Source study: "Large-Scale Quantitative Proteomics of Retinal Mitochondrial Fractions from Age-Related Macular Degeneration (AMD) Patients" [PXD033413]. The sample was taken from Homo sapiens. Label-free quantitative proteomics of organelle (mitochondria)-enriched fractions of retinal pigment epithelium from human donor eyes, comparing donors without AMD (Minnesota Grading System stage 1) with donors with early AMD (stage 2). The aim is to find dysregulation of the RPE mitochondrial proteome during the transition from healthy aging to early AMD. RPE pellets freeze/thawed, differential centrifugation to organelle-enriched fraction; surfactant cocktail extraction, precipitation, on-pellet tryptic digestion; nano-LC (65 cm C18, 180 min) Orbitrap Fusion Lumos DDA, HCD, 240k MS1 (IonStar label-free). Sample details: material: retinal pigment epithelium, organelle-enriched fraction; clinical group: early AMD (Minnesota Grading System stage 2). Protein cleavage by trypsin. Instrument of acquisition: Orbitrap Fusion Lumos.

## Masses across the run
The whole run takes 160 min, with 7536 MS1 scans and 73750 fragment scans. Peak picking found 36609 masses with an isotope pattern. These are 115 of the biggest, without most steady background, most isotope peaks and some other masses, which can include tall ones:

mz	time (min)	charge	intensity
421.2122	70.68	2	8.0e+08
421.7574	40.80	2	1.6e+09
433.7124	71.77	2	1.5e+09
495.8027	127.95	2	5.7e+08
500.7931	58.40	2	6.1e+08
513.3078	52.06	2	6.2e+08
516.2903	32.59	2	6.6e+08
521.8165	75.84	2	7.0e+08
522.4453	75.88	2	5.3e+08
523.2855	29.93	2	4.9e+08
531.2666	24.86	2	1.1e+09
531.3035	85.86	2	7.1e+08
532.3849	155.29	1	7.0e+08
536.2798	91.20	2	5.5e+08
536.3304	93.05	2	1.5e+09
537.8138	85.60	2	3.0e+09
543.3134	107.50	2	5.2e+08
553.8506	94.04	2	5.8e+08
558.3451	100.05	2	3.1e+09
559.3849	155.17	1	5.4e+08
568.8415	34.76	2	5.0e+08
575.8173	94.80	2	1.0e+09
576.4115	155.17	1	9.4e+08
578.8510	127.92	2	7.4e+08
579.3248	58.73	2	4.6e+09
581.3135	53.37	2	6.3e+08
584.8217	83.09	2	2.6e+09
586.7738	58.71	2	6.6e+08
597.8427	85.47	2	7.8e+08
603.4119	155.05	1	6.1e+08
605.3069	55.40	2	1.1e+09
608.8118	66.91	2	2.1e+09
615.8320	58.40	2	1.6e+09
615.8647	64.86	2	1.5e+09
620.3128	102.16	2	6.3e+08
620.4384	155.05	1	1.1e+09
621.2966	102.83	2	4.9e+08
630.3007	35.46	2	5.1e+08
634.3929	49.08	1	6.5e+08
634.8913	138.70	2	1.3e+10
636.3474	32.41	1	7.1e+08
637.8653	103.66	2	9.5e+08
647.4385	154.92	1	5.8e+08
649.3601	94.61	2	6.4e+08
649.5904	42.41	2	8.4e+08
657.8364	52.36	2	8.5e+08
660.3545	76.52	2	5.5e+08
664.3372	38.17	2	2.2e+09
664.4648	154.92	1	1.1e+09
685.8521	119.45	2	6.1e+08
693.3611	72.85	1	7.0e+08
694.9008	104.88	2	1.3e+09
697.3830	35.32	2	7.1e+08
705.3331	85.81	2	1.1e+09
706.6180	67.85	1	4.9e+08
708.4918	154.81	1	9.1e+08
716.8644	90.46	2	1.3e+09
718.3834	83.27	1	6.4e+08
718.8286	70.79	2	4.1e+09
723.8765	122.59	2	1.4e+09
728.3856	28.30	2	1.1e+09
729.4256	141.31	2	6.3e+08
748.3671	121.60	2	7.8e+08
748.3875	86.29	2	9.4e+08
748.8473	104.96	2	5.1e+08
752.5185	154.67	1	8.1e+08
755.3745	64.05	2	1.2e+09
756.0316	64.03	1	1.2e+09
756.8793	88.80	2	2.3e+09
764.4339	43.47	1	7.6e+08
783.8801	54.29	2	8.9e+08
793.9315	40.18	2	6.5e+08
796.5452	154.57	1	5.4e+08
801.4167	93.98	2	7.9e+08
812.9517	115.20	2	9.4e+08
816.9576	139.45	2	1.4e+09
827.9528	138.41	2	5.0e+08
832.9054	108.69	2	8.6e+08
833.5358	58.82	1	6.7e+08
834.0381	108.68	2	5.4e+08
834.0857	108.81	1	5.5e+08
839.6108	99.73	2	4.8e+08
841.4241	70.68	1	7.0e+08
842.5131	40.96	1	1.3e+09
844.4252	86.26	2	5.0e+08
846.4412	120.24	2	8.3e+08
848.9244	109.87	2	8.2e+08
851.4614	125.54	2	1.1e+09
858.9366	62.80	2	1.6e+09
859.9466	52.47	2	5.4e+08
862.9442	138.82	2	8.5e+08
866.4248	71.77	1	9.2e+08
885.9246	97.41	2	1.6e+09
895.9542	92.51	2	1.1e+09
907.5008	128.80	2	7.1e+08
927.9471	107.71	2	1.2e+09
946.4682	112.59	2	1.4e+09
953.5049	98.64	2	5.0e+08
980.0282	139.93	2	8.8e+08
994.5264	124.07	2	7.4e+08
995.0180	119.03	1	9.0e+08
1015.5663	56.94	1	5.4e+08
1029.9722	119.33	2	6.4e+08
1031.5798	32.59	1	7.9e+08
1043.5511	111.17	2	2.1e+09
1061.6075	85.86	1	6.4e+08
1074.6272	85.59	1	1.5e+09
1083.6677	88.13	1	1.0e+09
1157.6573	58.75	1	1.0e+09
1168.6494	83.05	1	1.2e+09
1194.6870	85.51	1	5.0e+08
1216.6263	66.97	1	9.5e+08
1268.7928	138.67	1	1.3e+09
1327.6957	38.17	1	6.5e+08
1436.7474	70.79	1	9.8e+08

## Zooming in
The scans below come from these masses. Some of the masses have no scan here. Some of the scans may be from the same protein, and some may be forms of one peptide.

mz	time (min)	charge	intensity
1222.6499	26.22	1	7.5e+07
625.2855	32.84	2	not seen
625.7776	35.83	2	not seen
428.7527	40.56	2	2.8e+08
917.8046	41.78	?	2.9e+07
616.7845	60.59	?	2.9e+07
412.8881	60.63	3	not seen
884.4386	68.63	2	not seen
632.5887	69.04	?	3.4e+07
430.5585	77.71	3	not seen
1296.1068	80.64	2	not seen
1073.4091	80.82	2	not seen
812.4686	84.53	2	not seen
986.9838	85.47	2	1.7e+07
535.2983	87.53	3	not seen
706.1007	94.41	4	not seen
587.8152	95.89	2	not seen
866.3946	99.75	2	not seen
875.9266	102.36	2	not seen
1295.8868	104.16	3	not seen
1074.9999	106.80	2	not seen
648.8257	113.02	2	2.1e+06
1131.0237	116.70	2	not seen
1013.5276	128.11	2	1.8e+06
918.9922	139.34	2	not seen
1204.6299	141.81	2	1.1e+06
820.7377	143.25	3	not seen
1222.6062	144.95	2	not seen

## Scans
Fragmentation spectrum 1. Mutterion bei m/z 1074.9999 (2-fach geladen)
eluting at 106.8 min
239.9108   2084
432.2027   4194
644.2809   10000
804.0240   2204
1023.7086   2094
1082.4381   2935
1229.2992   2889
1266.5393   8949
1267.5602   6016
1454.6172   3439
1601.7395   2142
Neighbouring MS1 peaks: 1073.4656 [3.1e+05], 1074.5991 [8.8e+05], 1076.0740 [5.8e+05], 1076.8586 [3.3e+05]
Peptide matches: {"LSSLFFSTPSPPEDPDC[Carbamidomethyl]PR": "probable"}
Source protein: Tumor protein p53-inducible nuclear protein 2 (TP53INP2, Q8IXH6)
Fragment annotation: y5+ = 644.28, y11+ = 1266.54, y3+ = 432.20, y13+ = 1454.62

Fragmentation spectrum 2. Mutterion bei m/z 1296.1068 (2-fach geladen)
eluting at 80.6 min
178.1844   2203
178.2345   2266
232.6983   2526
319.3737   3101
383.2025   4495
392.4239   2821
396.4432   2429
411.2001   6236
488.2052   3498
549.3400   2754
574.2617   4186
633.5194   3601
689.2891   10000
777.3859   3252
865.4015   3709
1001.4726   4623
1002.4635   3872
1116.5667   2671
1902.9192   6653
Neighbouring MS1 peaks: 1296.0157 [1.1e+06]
Peptide matches: unidentified

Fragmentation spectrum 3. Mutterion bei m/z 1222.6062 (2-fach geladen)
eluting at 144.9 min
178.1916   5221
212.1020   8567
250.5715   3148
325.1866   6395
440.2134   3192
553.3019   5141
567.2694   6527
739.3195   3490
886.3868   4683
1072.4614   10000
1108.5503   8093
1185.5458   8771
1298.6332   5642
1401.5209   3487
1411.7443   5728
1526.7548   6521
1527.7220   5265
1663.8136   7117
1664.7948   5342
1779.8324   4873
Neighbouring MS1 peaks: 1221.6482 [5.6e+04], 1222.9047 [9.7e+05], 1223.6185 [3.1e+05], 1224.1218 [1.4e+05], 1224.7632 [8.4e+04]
Peptide matches: {"DIPNILDHDLIIWFGDMNFR": "secure"}
Source protein: Inositol polyphosphate 5-phosphatase K (INPP5K, Q9BT40)
Fragment annotation: y8+ = 1072.46, y9+ = 1185.55, PN internal = 212.10, y18++ = 1108.55, y13+ = 1663.81, y4+ = 567.27, y12+ = 1526.75, IPN internal = 325.19, y10+ = 1298.63, b5+ = 553.30, y7+ = 886.39, y6+ = 739.32, b4+ = 440.21

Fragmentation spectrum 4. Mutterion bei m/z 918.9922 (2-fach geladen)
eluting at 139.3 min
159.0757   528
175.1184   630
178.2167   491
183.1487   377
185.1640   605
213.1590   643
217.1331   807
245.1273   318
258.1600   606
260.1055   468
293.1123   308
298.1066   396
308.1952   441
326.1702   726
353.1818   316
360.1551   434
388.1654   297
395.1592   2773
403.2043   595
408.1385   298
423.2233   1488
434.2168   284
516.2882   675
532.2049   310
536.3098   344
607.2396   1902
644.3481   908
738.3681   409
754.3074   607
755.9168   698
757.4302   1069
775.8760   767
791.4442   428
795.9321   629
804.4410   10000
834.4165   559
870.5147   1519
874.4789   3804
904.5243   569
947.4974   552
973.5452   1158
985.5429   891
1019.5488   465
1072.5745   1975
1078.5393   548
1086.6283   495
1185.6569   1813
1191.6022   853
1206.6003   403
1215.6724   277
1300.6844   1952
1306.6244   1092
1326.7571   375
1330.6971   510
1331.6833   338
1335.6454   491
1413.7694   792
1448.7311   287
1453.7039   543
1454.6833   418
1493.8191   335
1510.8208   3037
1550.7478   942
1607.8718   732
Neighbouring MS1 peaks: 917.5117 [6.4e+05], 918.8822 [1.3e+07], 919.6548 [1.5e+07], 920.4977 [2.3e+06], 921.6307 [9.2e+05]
Peptide matches: {"SAAPPLDLSDLLQLNNR": "secure"}
Source protein: Inositol polyphosphate 5-phosphatase K (INPP5K, Q9BT40)
Fragment annotation: y14++ = 804.44, y13+ = 1510.82, y9+ = 1072.57, y11+ = 1300.68, y10+ = 1185.66, y7+ = 870.51, PPLD internal = 423.22, y6+ = 757.43, y5+ = 644.35, y8+ = 985.54, y12+ = 1413.77, y14+ = 1607.87, PLD internal = 326.17, y13++ = 755.92, y4+ = 516.29, y1+ = 175.12, y14-NH3++ = 795.93, y3+ = 403.20, b2+ = 159.08, PPL internal = 308.20, PPLDL internal = 536.31

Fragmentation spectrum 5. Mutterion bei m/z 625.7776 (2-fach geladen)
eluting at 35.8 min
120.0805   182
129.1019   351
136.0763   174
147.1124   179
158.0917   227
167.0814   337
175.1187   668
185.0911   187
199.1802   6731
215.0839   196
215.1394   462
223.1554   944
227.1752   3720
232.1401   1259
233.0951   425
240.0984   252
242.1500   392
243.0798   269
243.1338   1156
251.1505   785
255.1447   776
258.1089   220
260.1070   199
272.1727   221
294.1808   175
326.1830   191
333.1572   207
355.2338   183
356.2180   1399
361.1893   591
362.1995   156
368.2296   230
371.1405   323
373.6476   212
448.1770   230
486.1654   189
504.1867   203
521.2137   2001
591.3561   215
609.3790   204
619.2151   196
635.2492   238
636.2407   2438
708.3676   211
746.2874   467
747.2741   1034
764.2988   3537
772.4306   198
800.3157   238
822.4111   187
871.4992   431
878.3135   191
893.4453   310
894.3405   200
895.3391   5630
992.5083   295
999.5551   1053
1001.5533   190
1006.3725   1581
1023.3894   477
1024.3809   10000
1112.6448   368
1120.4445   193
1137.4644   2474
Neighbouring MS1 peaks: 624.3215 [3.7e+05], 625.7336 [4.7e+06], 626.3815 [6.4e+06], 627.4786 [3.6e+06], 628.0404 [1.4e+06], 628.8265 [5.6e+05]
Peptide matches: {"ILEMQN[Deamidated]C[Carbamidomethyl]EGR": "secure"}
Source protein: Inositol polyphosphate 5-phosphatase K (INPP5K, Q9BT40)
Fragment annotation: y8+ = 1024.38, a2+ = 199.18, y7+ = 895.34, b2+ = 227.18, y6+ = 764.30, y9+ = 1137.46, y5+ = 636.24, y4+ = 521.21, y8-H2O+ = 1006.37, b3+ = 356.22, y2+ = 232.14, LE internal = 243.13, y6-NH3+ = 747.27, y1+ = 175.12, y6-H2O+ = 746.29, LE-CO internal = 215.14, y7++ = 448.18, y1-NH3+ = 158.09, y6-H2O++ = 373.65, y4-NH3+ = 504.19, MQ internal = 260.11, y5-NH3+ = 619.22, y9-NH3+ = 1120.44, y7-NH3+ = 878.31

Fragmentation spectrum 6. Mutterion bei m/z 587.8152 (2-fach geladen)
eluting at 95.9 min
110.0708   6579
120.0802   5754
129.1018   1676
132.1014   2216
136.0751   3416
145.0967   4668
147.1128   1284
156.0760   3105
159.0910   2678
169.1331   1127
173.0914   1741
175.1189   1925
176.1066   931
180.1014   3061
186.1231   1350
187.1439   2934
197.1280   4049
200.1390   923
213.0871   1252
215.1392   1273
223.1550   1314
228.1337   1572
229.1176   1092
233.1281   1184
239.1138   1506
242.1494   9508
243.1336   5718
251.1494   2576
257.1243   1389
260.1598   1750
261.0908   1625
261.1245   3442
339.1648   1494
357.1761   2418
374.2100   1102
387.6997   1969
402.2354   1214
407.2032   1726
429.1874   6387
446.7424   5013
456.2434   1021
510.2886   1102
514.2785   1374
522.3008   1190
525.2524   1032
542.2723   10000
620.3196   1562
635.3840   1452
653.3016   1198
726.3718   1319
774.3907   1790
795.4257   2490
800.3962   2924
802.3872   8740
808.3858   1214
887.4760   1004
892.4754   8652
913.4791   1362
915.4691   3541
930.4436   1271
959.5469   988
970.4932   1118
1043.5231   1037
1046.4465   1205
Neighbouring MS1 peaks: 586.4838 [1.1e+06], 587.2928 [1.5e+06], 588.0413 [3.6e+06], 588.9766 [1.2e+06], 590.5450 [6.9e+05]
Peptide matches: {"YQHLPYIQI": "secure"}
Source protein: Inositol polyphosphate 5-phosphatase K (INPP5K, Q9BT40)
Fragment annotation: b4+ = 542.27, y2-H2O+ = 242.15, b6+ = 802.39, imm H = 110.07, b3+ = 429.19, y2-NH3+ = 243.13, b7+ = 915.47, imm Y = 136.08, y1+ = 132.10, a6+ = 774.39, y2+ = 260.16, a4+ = 514.28, b8+ = 1043.52, a7+ = 887.48

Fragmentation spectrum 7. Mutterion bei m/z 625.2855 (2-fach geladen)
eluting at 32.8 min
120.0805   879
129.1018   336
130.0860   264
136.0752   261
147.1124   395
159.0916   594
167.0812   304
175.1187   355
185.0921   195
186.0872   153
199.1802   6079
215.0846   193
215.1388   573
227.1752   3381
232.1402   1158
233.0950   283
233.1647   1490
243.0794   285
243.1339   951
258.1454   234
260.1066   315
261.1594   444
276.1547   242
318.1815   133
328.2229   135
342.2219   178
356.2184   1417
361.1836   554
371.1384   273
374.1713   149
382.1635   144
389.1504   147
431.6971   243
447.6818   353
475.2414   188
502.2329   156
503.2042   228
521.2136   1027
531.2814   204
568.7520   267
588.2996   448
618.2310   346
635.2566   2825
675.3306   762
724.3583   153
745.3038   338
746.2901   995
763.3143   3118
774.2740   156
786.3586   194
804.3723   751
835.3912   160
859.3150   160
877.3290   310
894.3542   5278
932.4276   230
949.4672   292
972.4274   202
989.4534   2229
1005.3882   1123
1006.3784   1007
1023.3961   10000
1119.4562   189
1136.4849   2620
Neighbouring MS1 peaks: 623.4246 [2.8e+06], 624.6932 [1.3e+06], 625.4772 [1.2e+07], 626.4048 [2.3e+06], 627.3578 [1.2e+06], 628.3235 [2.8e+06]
Against scan 5, this peptide measures about 0.98 Da lighter. The peaks in common include that scan's b2+, b3+, y1+, y2+ and y4+. Moved by the same mass, divided by the ion's charge: that scan's y5+ to 635.26, y6+ to 763.31, y7+ to 894.35, y7++ to 447.68, y8+ to 1023.40.
Peptide matches: {"ILEMQNC[Carbamidomethyl]EGR": "secure"}
Source protein: Inositol polyphosphate 5-phosphatase K (INPP5K, Q9BT40)
Fragment annotation: y8+ = 1023.40, a2+ = 199.18, y7+ = 894.35, b2+ = 227.18, y6+ = 763.31, y5+ = 635.26, y9+ = 1136.48, b3+ = 356.22, y2+ = 232.14, y8-H2O+ = 1005.39, y4+ = 521.21, y8-NH3+ = 1006.38, y6-NH3+ = 746.29, LE internal = 243.13, LE-CO internal = 215.14, y3+ = 361.18, y1+ = 175.12, y7++ = 447.68, y5-NH3+ = 618.23, y6-H2O+ = 745.30, MQ internal = 260.11, y7-NH3+ = 877.33, EMQ-H2O internal = 371.14, y4-H2O+ = 503.20, y9-NH3+ = 1119.46, LEMQ internal = 502.23, LEM internal = 374.17, EMQ internal = 389.15, y6++ = 382.16, a3+ = 328.22

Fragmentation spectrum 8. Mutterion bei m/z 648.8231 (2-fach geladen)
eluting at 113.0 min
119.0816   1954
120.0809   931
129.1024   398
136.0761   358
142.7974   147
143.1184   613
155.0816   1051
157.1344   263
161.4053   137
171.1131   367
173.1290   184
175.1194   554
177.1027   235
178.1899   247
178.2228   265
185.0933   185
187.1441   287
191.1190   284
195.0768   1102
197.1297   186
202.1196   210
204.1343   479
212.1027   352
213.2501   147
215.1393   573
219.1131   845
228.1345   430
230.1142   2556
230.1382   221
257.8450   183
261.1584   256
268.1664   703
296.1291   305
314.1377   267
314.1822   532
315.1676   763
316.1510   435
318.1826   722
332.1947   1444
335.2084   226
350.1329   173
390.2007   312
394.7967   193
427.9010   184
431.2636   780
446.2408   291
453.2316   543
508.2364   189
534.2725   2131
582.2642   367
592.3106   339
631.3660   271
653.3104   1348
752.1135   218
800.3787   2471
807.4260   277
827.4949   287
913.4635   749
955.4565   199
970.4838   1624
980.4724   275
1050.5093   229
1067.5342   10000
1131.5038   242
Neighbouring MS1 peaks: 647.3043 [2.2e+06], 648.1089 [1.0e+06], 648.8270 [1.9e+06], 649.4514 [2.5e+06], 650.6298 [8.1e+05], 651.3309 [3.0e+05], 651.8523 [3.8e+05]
Peptide matches: {"TQPGLFAEMFR": "secure"}
Source protein: Phosphorylase b kinase regulatory subunit alpha, skeletal muscle isoform (PHKA1, P46020)
Fragment annotation: y9+ = 1067.53, b2+ = 230.11, y6+ = 800.38, y9++ = 534.27, y8+ = 970.48, y5+ = 653.31, PG internal = 155.08, imm F = 120.08, FA internal = 219.11, y7+ = 913.46, GLF internal = 318.18, PGL internal = 268.17, GL-CO internal = 143.12, y1+ = 175.12, y3+ = 453.23, GL internal = 171.11, b2-H2O+ = 212.10, FA-CO internal = 191.12, LF internal = 261.16, y9-NH3+ = 1050.51, a2+ = 202.12

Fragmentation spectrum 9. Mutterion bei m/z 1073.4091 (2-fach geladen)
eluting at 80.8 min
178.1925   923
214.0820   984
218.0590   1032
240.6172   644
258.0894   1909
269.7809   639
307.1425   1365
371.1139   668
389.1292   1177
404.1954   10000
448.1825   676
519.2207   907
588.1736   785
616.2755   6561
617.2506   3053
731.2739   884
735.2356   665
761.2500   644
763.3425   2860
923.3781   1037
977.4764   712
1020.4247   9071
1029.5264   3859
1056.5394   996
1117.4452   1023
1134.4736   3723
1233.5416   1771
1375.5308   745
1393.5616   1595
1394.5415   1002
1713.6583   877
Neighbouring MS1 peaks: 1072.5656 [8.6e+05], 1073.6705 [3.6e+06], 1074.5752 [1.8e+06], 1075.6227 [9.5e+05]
Peptide matches: {"GC[Carbamidomethyl]SEGDFC[Carbamidomethyl]VNPC[Carbamidomethyl]FPDPC[Carbamidomethyl]K": "secure"}
Source protein: Proton-coupled zinc antiporter SLC30A1 (SLC30A1, Q9Y6M5)
Fragment annotation: y3+ = 404.20, y8+ = 1020.42, y5+ = 616.28, y9+ = 1134.47, y6+ = 763.34, PC[Carbamidomethyl] internal = 258.09, y10+ = 1233.54, y11+ = 1393.56, y2+ = 307.14, SEGD internal = 389.13, y7+ = 923.38, b2+ = 218.06, y9-NH3+ = 1117.45, y4+ = 519.22, b6-H2O+ = 588.17, b7-H2O+ = 735.24

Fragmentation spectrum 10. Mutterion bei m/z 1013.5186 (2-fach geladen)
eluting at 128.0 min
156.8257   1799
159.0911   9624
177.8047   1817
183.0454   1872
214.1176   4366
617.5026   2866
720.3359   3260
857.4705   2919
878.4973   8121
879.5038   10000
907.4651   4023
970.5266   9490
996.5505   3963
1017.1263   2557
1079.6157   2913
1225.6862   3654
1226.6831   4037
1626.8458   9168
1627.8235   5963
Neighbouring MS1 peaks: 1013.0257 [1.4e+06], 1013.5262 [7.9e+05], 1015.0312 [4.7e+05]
Peptide matches: no confident match

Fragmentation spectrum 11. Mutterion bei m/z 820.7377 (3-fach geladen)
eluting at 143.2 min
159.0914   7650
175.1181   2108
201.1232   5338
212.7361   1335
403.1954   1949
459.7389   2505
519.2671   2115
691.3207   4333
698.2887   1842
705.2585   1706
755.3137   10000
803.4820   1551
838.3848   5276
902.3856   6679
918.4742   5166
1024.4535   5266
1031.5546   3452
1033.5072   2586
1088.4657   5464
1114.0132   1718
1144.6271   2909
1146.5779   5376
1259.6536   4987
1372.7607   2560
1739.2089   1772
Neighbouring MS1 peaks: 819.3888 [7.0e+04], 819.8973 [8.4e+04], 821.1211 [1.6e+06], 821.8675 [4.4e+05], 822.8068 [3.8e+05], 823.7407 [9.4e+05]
Relative to scan 3, the neutral mass is about 15.99 Da heavier. Shifted by that mass: scan 3's y6+ to 755.31, y7+ to 902.39, y8+ to 1088.47.
Peptide matches: {"DIPNILDHDLIIWFGDM[Oxidation]NFR": "probable"}
Source protein: Inositol polyphosphate 5-phosphatase K (INPP5K, Q9BT40)
Fragment annotation: y6+ = 755.31, imm W = 159.09, y7+ = 902.39, y8+ = 1088.47, b10+ = 1146.58, a2+ = 201.12, y7-CH4SO+ = 838.38, b8+ = 918.47, b11+ = 1259.65, y6-CH4SO+ = 691.32, b9+ = 1033.51, b12+ = 1372.76, b8++ = 459.74, y4-CH4SO+ = 519.27, y1+ = 175.12, y5+ = 698.29

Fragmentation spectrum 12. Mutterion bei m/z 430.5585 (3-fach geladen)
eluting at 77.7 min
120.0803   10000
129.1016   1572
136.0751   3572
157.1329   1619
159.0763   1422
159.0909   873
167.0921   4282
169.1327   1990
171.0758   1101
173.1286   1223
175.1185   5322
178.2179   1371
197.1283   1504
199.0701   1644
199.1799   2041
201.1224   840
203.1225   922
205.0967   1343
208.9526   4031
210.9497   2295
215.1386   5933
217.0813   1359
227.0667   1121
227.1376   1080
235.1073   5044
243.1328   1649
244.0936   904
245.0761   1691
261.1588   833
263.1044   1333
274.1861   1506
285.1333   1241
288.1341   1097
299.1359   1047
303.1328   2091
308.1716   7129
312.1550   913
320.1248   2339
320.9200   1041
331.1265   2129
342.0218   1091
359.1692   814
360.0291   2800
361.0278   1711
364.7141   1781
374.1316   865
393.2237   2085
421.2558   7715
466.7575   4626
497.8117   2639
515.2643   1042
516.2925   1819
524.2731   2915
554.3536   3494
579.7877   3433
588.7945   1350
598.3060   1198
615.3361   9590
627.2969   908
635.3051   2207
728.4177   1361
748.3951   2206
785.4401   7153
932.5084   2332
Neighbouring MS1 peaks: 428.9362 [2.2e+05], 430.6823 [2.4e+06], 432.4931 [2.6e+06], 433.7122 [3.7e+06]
Peptide matches: {"IEDFGLH[Carbamidomethyl]FVR": "probable"}
Source protein: Inositol polyphosphate 5-phosphatase K (INPP5K, Q9BT40)
Fragment annotation: imm F = 120.08, y4+ = 615.34, y3+ = 421.26, y6+ = 785.44, y4++ = 308.17, a2+ = 215.14, y1+ = 175.12, DF-CO internal = 235.11, y7++ = 466.76, y9-H2O++ = 579.79, y8++ = 524.27, DFG internal = 320.12, y7+ = 932.51, y6++ = 393.22, y5++ = 364.71, ED internal = 245.08, b2+ = 243.13, y2+ = 274.19, y5+ = 728.42, ED-CO internal = 217.08, y9++ = 588.79, FG internal = 205.10, DF internal = 263.10, y4-NH3+ = 598.31, ED-H2O internal = 227.07, y8-H2O++ = 515.26

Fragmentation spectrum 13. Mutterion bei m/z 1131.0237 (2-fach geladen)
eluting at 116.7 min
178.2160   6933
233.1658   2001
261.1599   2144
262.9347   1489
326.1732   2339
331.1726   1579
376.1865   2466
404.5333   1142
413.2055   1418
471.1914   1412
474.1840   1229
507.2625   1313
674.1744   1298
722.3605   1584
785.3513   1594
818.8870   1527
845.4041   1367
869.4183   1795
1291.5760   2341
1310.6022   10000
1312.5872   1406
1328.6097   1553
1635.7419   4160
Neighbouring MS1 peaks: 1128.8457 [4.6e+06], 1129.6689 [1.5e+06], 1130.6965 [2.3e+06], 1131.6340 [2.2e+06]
Peptide matches: {"IFDYSPLDPTQDFNTQMTK": "probable"}
Source protein: Ubiquitin carboxyl-terminal hydrolase 13 (USP13, Q92995)
Fragment annotation: y11+ = 1310.60, b3+ = 376.19, PLD internal = 326.17, b2+ = 261.16, a2+ = 233.17, y7+ = 869.42, SPLD internal = 413.21, y4+ = 507.26

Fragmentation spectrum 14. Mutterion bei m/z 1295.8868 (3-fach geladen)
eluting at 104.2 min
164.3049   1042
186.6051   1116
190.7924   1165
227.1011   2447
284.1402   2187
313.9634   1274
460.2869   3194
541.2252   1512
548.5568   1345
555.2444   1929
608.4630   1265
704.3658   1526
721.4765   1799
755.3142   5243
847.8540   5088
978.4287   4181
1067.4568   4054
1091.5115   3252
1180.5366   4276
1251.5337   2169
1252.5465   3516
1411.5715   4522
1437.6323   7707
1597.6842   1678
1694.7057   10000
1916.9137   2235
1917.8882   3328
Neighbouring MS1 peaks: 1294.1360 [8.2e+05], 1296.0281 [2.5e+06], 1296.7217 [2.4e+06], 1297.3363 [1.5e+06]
Peptide matches: {"GAEPEAQDVDPRPEAEEEELPWC[Carbamidomethyl]C[Carbamidomethyl]IC[Carbamidomethyl]NEDATLR": "probable"}
Source protein: Abscission/NoCut checkpoint regulator (ZFYVE19, Q96K21)
Fragment annotation: y13+ = 1694.71, y23++ = 1437.63, y13++ = 847.85, y11+ = 1411.57, y8+ = 978.43, y9+ = 1091.51, y4+ = 460.29, EP internal = 227.10, PW internal = 284.14, y10+ = 1251.53, b6+ = 555.24, y6+ = 704.37, PEAQD internal = 541.23

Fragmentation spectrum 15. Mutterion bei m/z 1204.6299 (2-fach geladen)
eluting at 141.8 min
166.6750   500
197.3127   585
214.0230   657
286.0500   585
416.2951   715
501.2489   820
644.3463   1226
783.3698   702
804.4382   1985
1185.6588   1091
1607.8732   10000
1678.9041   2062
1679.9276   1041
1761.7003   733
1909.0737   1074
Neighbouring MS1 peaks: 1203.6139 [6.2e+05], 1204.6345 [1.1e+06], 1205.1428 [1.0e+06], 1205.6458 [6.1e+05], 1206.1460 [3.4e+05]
Against scan 4, the neutral mass is about 571.28 Da heavier. The peaks in common include scan 4's y5+, y10+, y14+ and y14++.
Peptide matches: {"TWNVASAAPPLDLSDLLQLNNR": "uncertain"}
Source protein: Inositol polyphosphate 5-phosphatase K (INPP5K, Q9BT40), if the peptide is right
Fragment annotation: y14+ = 1607.87, y15+ = 1678.90, y14++ = 804.44, y5+ = 644.35, y10+ = 1185.66, b4+ = 501.25, b8-H2O+ = 783.37

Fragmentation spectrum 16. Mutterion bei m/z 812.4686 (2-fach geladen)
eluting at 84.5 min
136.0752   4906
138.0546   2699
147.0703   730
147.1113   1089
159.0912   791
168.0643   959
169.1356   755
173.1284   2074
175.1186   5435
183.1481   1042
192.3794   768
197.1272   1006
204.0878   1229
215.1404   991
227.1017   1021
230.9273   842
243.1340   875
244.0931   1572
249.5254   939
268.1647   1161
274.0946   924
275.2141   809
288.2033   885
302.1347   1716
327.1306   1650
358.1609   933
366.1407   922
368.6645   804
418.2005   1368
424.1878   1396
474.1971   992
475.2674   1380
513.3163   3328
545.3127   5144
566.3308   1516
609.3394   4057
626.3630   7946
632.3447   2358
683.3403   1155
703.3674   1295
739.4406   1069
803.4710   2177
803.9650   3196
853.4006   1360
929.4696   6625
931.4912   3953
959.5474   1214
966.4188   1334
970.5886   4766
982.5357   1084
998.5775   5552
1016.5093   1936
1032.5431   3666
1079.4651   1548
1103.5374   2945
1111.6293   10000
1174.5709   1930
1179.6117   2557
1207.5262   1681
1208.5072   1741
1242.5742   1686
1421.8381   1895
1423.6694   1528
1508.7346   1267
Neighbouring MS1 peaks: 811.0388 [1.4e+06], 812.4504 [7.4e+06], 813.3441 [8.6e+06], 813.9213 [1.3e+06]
Peptide matches: {"VGISRPFQIPPGSLR": "probable"}
Source protein: Inositol polyphosphate 5-phosphatase K (INPP5K, Q9BT40)
Fragment annotation: y10+ = 1111.63, y6+ = 626.36, b9+ = 998.58, y1+ = 175.12, a9+ = 970.59, y6-NH3+ = 609.34, b5+ = 513.32, parent-NH3++ = 803.97, parent-H2O++ = 803.47, y7+ = 739.44, y2+ = 288.20

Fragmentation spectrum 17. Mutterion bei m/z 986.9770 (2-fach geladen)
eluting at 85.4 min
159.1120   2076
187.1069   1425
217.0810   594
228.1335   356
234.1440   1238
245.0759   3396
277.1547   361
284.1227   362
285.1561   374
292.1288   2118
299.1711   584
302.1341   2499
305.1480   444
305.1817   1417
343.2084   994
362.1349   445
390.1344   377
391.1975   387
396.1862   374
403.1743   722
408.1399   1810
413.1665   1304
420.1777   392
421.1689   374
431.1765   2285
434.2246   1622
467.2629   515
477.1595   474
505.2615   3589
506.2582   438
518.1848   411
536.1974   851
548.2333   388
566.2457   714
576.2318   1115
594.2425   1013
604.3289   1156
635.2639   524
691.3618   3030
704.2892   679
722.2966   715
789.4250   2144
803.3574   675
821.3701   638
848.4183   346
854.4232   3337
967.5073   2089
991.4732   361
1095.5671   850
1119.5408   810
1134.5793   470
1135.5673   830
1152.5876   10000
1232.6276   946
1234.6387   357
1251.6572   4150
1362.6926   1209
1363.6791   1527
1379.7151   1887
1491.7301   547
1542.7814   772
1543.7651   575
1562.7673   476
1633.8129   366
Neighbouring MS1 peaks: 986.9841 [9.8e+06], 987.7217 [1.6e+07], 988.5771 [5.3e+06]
Peptide matches: {"SVDEYQVGQLYSVAEASK": "secure"}
Source protein: Phosphatidylinositol transfer protein alpha isoform (PITPNA, Q00169)
Fragment annotation: y11+ = 1152.59, y12+ = 1251.66, y5+ = 505.26, DE internal = 245.08, y8+ = 854.42, y7+ = 691.36, b3+ = 302.13, b4+ = 431.18, YQ internal = 292.13, y9+ = 967.51, a2+ = 159.11, y13+ = 1379.72, DEY internal = 408.14, y4+ = 434.22, b2+ = 187.11, y3+ = 305.18, b4-H2O+ = 413.17, y2+ = 234.14, y13-NH3+ = 1362.69, y6+ = 604.33, b5-H2O+ = 576.23, b5+ = 594.24, DEYQ internal = 536.20, y10+ = 1095.57, y11-NH3+ = 1135.57, b10+ = 1119.54, y14+ = 1542.78, b6+ = 722.30, a5+ = 566.25, b6-H2O+ = 704.29, b7-H2O+ = 803.36, b7+ = 821.37, DE-CO internal = 217.08, GQL internal = 299.17, y11-H2O+ = 1134.58, YQV internal = 391.20, EYQ internal = 421.17, QVG internal = 285.16, b3-H2O+ = 284.12, LY internal = 277.15, y12-NH3+ = 1234.64, QV internal = 228.13

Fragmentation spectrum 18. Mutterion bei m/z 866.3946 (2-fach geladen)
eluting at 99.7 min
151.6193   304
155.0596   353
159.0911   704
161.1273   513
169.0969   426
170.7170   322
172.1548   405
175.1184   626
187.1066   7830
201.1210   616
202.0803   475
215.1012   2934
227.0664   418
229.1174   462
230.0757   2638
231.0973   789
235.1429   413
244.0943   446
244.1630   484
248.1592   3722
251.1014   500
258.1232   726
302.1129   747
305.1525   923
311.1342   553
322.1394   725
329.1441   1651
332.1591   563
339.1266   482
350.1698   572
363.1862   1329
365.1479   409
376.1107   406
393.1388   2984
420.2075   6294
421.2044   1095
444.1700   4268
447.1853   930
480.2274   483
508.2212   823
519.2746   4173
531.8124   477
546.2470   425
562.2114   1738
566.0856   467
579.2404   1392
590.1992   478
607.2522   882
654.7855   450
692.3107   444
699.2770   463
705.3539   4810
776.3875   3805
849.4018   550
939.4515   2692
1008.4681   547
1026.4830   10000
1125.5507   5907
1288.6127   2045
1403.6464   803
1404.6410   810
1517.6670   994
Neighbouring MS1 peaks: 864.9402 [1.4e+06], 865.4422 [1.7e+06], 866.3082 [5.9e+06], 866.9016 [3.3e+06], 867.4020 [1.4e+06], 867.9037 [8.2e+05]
Peptide matches: no reliable match

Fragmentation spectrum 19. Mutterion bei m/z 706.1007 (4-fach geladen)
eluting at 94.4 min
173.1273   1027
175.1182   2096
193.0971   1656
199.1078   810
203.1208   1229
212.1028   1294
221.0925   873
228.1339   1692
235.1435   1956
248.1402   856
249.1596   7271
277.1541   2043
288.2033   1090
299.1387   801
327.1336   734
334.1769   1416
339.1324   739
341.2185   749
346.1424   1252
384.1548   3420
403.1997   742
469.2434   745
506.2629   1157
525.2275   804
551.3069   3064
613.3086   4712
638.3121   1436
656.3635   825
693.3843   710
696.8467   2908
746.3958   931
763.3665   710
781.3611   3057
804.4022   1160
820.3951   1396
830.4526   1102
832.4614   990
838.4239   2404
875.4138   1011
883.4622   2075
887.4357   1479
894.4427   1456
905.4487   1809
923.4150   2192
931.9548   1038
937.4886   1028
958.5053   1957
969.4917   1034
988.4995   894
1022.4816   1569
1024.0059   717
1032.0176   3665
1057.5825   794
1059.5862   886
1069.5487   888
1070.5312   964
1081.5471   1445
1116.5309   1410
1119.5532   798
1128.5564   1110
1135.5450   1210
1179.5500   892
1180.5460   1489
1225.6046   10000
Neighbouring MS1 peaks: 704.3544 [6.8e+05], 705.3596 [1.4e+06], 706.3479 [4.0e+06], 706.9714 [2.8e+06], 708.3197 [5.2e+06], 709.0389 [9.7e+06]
Peptide matches: {"LYGYYVSIINC[Carbamidomethyl]HLPPHISNNYQR": "secure"}
Source protein: Inositol polyphosphate 5-phosphatase K (INPP5K, Q9BT40)
Fragment annotation: y10+ = 1225.60, a2+ = 249.16, y10++ = 613.31, y17++ = 1032.02, YGY internal = 384.15, y6+ = 781.36, b14-H2O++ = 838.42, y1+ = 175.12, b2+ = 277.15, IN internal = 228.13, YG-CO internal = 193.10, b15-NH3++ = 887.44, y7+ = 894.44, y18++ = 1081.55, b3+ = 334.18, y9+ = 1128.56, y15++ = 931.95, y14++ = 875.41, y16++ = 988.50, YG internal = 221.09, INC[Carbamidomethyl]H internal = 525.23, YY-CO internal = 299.14, IIN internal = 341.22, YY internal = 327.13

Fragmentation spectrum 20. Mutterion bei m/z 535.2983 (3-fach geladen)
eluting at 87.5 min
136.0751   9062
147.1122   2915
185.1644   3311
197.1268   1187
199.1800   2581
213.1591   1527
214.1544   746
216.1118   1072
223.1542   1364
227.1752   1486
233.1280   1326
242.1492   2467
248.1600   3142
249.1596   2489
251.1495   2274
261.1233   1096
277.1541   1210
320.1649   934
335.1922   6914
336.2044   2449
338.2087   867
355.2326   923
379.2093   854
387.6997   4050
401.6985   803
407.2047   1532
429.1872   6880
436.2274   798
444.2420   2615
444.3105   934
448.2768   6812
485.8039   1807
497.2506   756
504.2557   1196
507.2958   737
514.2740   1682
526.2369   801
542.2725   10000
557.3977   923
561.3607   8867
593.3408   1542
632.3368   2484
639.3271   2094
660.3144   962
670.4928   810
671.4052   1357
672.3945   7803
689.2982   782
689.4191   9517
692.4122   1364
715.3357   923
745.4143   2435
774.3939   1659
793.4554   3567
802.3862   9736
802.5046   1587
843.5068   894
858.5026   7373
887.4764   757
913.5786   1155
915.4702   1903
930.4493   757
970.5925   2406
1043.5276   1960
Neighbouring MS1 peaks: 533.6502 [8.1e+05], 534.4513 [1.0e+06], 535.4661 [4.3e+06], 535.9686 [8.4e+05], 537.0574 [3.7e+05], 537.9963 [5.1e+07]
Against scan 6, the neutral mass is about 429.26 Da heavier. The peaks in common include that scan's b3+, b4+, b6+, b7+ and b8+. Moved by the same mass: scan 6's y1+ to 561.36 (y5+ here), y2+ to 689.42 (y6+ here).
Peptide matches: {"YQHLPYIQILSTK": "secure"}
Source protein: Inositol polyphosphate 5-phosphatase K (INPP5K, Q9BT40)
Fragment annotation: b4+ = 542.27, b6+ = 802.39, y6+ = 689.42, imm Y = 136.08, y5+ = 561.36, y6-NH3+ = 672.39, y3+ = 335.19, b3+ = 429.19, y4+ = 448.28, y2+ = 248.16, y1+ = 147.11, IL-CO internal = 199.18, YI-CO internal = 249.16, IQ internal = 242.15, y6-H2O++ = 336.20, HL internal = 251.15, b5+ = 639.33, b8+ = 1043.53, b7+ = 915.47, a4+ = 514.27, a6+ = 774.39, y7+ = 802.50, IL internal = 227.18, HL-CO internal = 223.15, y6-H2O+ = 671.41, PY-CO internal = 233.13, YI internal = 277.15, PY internal = 261.12, b5++ = 320.16, IQI internal = 355.23, QHL internal = 379.21, b6++ = 401.70, a7+ = 887.48, IQ-CO internal = 214.15

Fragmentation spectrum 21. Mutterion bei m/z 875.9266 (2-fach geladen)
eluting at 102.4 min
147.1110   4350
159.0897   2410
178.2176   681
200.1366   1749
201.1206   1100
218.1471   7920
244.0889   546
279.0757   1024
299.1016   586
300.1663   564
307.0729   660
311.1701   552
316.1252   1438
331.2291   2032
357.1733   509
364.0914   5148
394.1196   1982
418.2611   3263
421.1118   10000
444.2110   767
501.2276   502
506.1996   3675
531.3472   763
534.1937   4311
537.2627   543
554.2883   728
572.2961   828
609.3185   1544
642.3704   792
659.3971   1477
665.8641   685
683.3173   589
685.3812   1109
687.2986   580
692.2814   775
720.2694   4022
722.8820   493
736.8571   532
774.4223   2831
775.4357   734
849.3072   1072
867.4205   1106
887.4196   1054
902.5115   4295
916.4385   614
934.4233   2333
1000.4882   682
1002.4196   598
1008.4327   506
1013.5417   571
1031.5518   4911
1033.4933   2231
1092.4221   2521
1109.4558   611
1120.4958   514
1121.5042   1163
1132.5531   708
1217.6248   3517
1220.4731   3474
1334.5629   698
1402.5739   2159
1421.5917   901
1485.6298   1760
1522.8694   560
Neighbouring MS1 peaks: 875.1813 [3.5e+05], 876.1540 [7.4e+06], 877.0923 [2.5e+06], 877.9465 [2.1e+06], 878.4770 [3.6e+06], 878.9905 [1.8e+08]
Peptide matches: {"C[Pyro-carbamidomethyl]YGGLWEKDQLSIAK": "favoured"}
Source protein: Inositol polyphosphate 5-phosphatase K (INPP5K, Q9BT40), if the peptide is right
Fragment annotation: b4+ = 421.11, y2+ = 218.15, b3+ = 364.09, y9+ = 1031.55, y1+ = 147.11, b5+ = 534.19, y8+ = 902.51, b6+ = 720.27, a5+ = 506.20, y10+ = 1217.62, b10+ = 1220.47, y4+ = 418.26, y7+ = 774.42, b9+ = 1092.42, imm W = 159.09, b12-H2O+ = 1402.57, y3+ = 331.23, y2-H2O+ = 200.14, y10++ = 609.32, y6+ = 659.40, WE internal = 316.13, y2-NH3+ = 201.12, b7+ = 849.31, a2+ = 279.08, y6-NH3+ = 642.37, a6+ = 692.28, y5+ = 531.35, y11++ = 665.86, b2+ = 307.07, y9-H2O+ = 1013.54, LW internal = 300.17, DQ internal = 244.09, DQL internal = 357.17, y13++ = 722.88

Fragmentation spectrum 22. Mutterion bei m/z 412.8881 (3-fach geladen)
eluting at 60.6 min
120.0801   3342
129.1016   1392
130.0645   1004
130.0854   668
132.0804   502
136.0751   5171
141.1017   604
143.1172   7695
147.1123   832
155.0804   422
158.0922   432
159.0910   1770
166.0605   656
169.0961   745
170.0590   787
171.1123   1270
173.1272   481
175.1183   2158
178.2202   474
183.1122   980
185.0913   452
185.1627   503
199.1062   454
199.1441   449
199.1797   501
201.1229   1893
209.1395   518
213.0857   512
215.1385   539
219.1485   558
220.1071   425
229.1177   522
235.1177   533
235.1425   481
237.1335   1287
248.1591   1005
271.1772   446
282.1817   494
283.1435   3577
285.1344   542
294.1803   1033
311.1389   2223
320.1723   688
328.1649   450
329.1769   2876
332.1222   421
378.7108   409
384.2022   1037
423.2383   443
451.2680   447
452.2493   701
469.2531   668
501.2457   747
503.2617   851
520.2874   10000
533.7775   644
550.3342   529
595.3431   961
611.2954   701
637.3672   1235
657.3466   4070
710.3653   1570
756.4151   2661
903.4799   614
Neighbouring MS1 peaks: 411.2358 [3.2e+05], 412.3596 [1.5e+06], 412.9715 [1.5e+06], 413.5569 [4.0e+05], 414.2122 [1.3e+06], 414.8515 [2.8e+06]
Peptide matches: {"AVYFVHPTFR": "secure"}
Source protein: Ganglioside-induced differentiation-associated protein 2 (GDAP2, Q9NXN4)
Fragment annotation: y4+ = 520.29, a2+ = 143.12, imm Y = 136.08, y5+ = 657.35, YF-CO internal = 283.14, imm F = 120.08, y5++ = 329.18, y6+ = 756.42, YF internal = 311.14, y1+ = 175.12, VH internal = 237.13, b2+ = 171.11, FVH internal = 384.20, y4-NH3+ = 503.26, y7++ = 452.25, y5-H2O++ = 320.17, y8++ = 533.78, y7+ = 903.48, HP internal = 235.12, VH-CO internal = 209.14, PT internal = 199.11, y3+ = 423.24, y1-NH3+ = 158.09, y6++ = 378.71

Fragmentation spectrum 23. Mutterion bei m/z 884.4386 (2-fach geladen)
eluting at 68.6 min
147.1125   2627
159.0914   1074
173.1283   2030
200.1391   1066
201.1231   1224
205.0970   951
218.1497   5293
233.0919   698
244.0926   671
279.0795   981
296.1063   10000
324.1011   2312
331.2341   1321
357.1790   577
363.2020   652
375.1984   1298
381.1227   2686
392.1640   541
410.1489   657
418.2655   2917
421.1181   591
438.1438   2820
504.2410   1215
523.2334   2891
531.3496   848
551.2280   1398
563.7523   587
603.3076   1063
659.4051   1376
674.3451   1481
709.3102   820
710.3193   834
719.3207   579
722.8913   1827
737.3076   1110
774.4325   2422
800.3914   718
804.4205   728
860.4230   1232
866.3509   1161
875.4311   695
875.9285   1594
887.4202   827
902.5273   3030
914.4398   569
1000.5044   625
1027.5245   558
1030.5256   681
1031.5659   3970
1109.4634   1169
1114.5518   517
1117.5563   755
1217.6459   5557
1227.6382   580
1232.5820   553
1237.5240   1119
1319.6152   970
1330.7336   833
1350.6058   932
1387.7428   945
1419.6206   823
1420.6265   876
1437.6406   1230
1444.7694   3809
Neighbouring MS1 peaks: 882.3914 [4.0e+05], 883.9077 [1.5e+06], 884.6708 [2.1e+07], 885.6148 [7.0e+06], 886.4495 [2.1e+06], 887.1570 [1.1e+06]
Peptide matches: {"C[Carbamidomethyl]YGGLWEKDQLSIAK": "secure"}
Source protein: Inositol polyphosphate 5-phosphatase K (INPP5K, Q9BT40)
Fragment annotation: a2+ = 296.11, y10+ = 1217.65, y2+ = 218.15, y9+ = 1031.57, y13+ = 1444.77, y8+ = 902.53, y4+ = 418.27, a5+ = 523.23, b4+ = 438.14, b3+ = 381.12, y1+ = 147.11, y7+ = 774.43, b2+ = 324.10, y13++ = 722.89, parent-NH3++ = 875.93, b5+ = 551.23, y6+ = 659.41, y3+ = 331.23, b12+ = 1437.64, y2-NH3+ = 201.12, b9+ = 1109.46, b7+ = 866.35, b10+ = 1237.52, b6+ = 737.31, imm W = 159.09, y2-H2O+ = 200.14, y12+ = 1387.74, b11+ = 1350.61, b12-NH3+ = 1420.63, y5+ = 531.35, b12-H2O++ = 710.32, y11+ = 1330.73, b12-H2O+ = 1419.62, a6+ = 709.31, y14++ = 804.42, parent-H2O++ = 875.43, DQ internal = 244.09, a4+ = 410.15, b12++ = 719.32

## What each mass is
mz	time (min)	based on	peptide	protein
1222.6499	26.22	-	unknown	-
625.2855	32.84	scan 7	ILEMQNC[Carbamidomethyl]EGR	INPP5K
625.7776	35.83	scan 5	ILEMQN[Deamidated]C[Carbamidomethyl]EGR	INPP5K
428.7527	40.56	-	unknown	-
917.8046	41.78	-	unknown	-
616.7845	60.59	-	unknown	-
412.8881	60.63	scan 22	AVYFVHPTFR	GDAP2
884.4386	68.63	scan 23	C[Carbamidomethyl]YGGLWEKDQLSIAK	INPP5K
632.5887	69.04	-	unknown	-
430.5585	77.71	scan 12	IEDFGLH[Carbamidomethyl]FVR	INPP5K
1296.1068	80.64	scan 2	unknown	-
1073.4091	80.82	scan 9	GC[Carbamidomethyl]SEGDFC[Carbamidomethyl]VNPC[Carbamidomethyl]FPDPC[Carbamidomethyl]K	SLC30A1
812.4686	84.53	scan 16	VGISRPFQIPPGSLR	INPP5K
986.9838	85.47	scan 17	SVDEYQVGQLYSVAEASK	PITPNA
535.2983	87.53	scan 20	YQHLPYIQILSTK	INPP5K
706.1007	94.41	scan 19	LYGYYVSIINC[Carbamidomethyl]HLPPHISNNYQR	INPP5K
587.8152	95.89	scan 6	YQHLPYIQI	INPP5K
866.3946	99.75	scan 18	unknown	-
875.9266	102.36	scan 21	C[Pyro-carbamidomethyl]YGGLWEKDQLSIAK (uncertain)	INPP5K, if the peptide is right
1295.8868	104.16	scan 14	GAEPEAQDVDPRPEAEEEELPWC[Carbamidomethyl]C[Carbamidomethyl]IC[Carbamidomethyl]NEDATLR	ZFYVE19
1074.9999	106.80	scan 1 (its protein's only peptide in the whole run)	LSSLFFSTPSPPEDPDC[Carbamidomethyl]PR	TP53INP2 (rests on one peptide)
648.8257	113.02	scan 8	TQPGLFAEMFR	PHKA1
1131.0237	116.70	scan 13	IFDYSPLDPTQDFNTQMTK	USP13
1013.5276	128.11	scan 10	unknown	-
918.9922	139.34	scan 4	SAAPPLDLSDLLQLNNR	INPP5K
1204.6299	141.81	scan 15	TWNVASAAPPLDLSDLLQLNNR (uncertain)	INPP5K, if the peptide is right
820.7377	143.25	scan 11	DIPNILDHDLIIWFGDM[Oxidation]NFR	INPP5K
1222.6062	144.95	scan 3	DIPNILDHDLIIWFGDMNFR	INPP5K

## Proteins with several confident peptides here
- Scans 3, 4, 5, 6, 7, 11, 12, 16, 19, 20 and 23: 9 peptides of Inositol polyphosphate 5-phosphatase K (INPP5K, Q9BT40). These scans cover residues 25-41, 104-116, 138-160, 167-206, 213-227 and 423-437 of its 448 residues. Scans 15 and 21 may belong here too.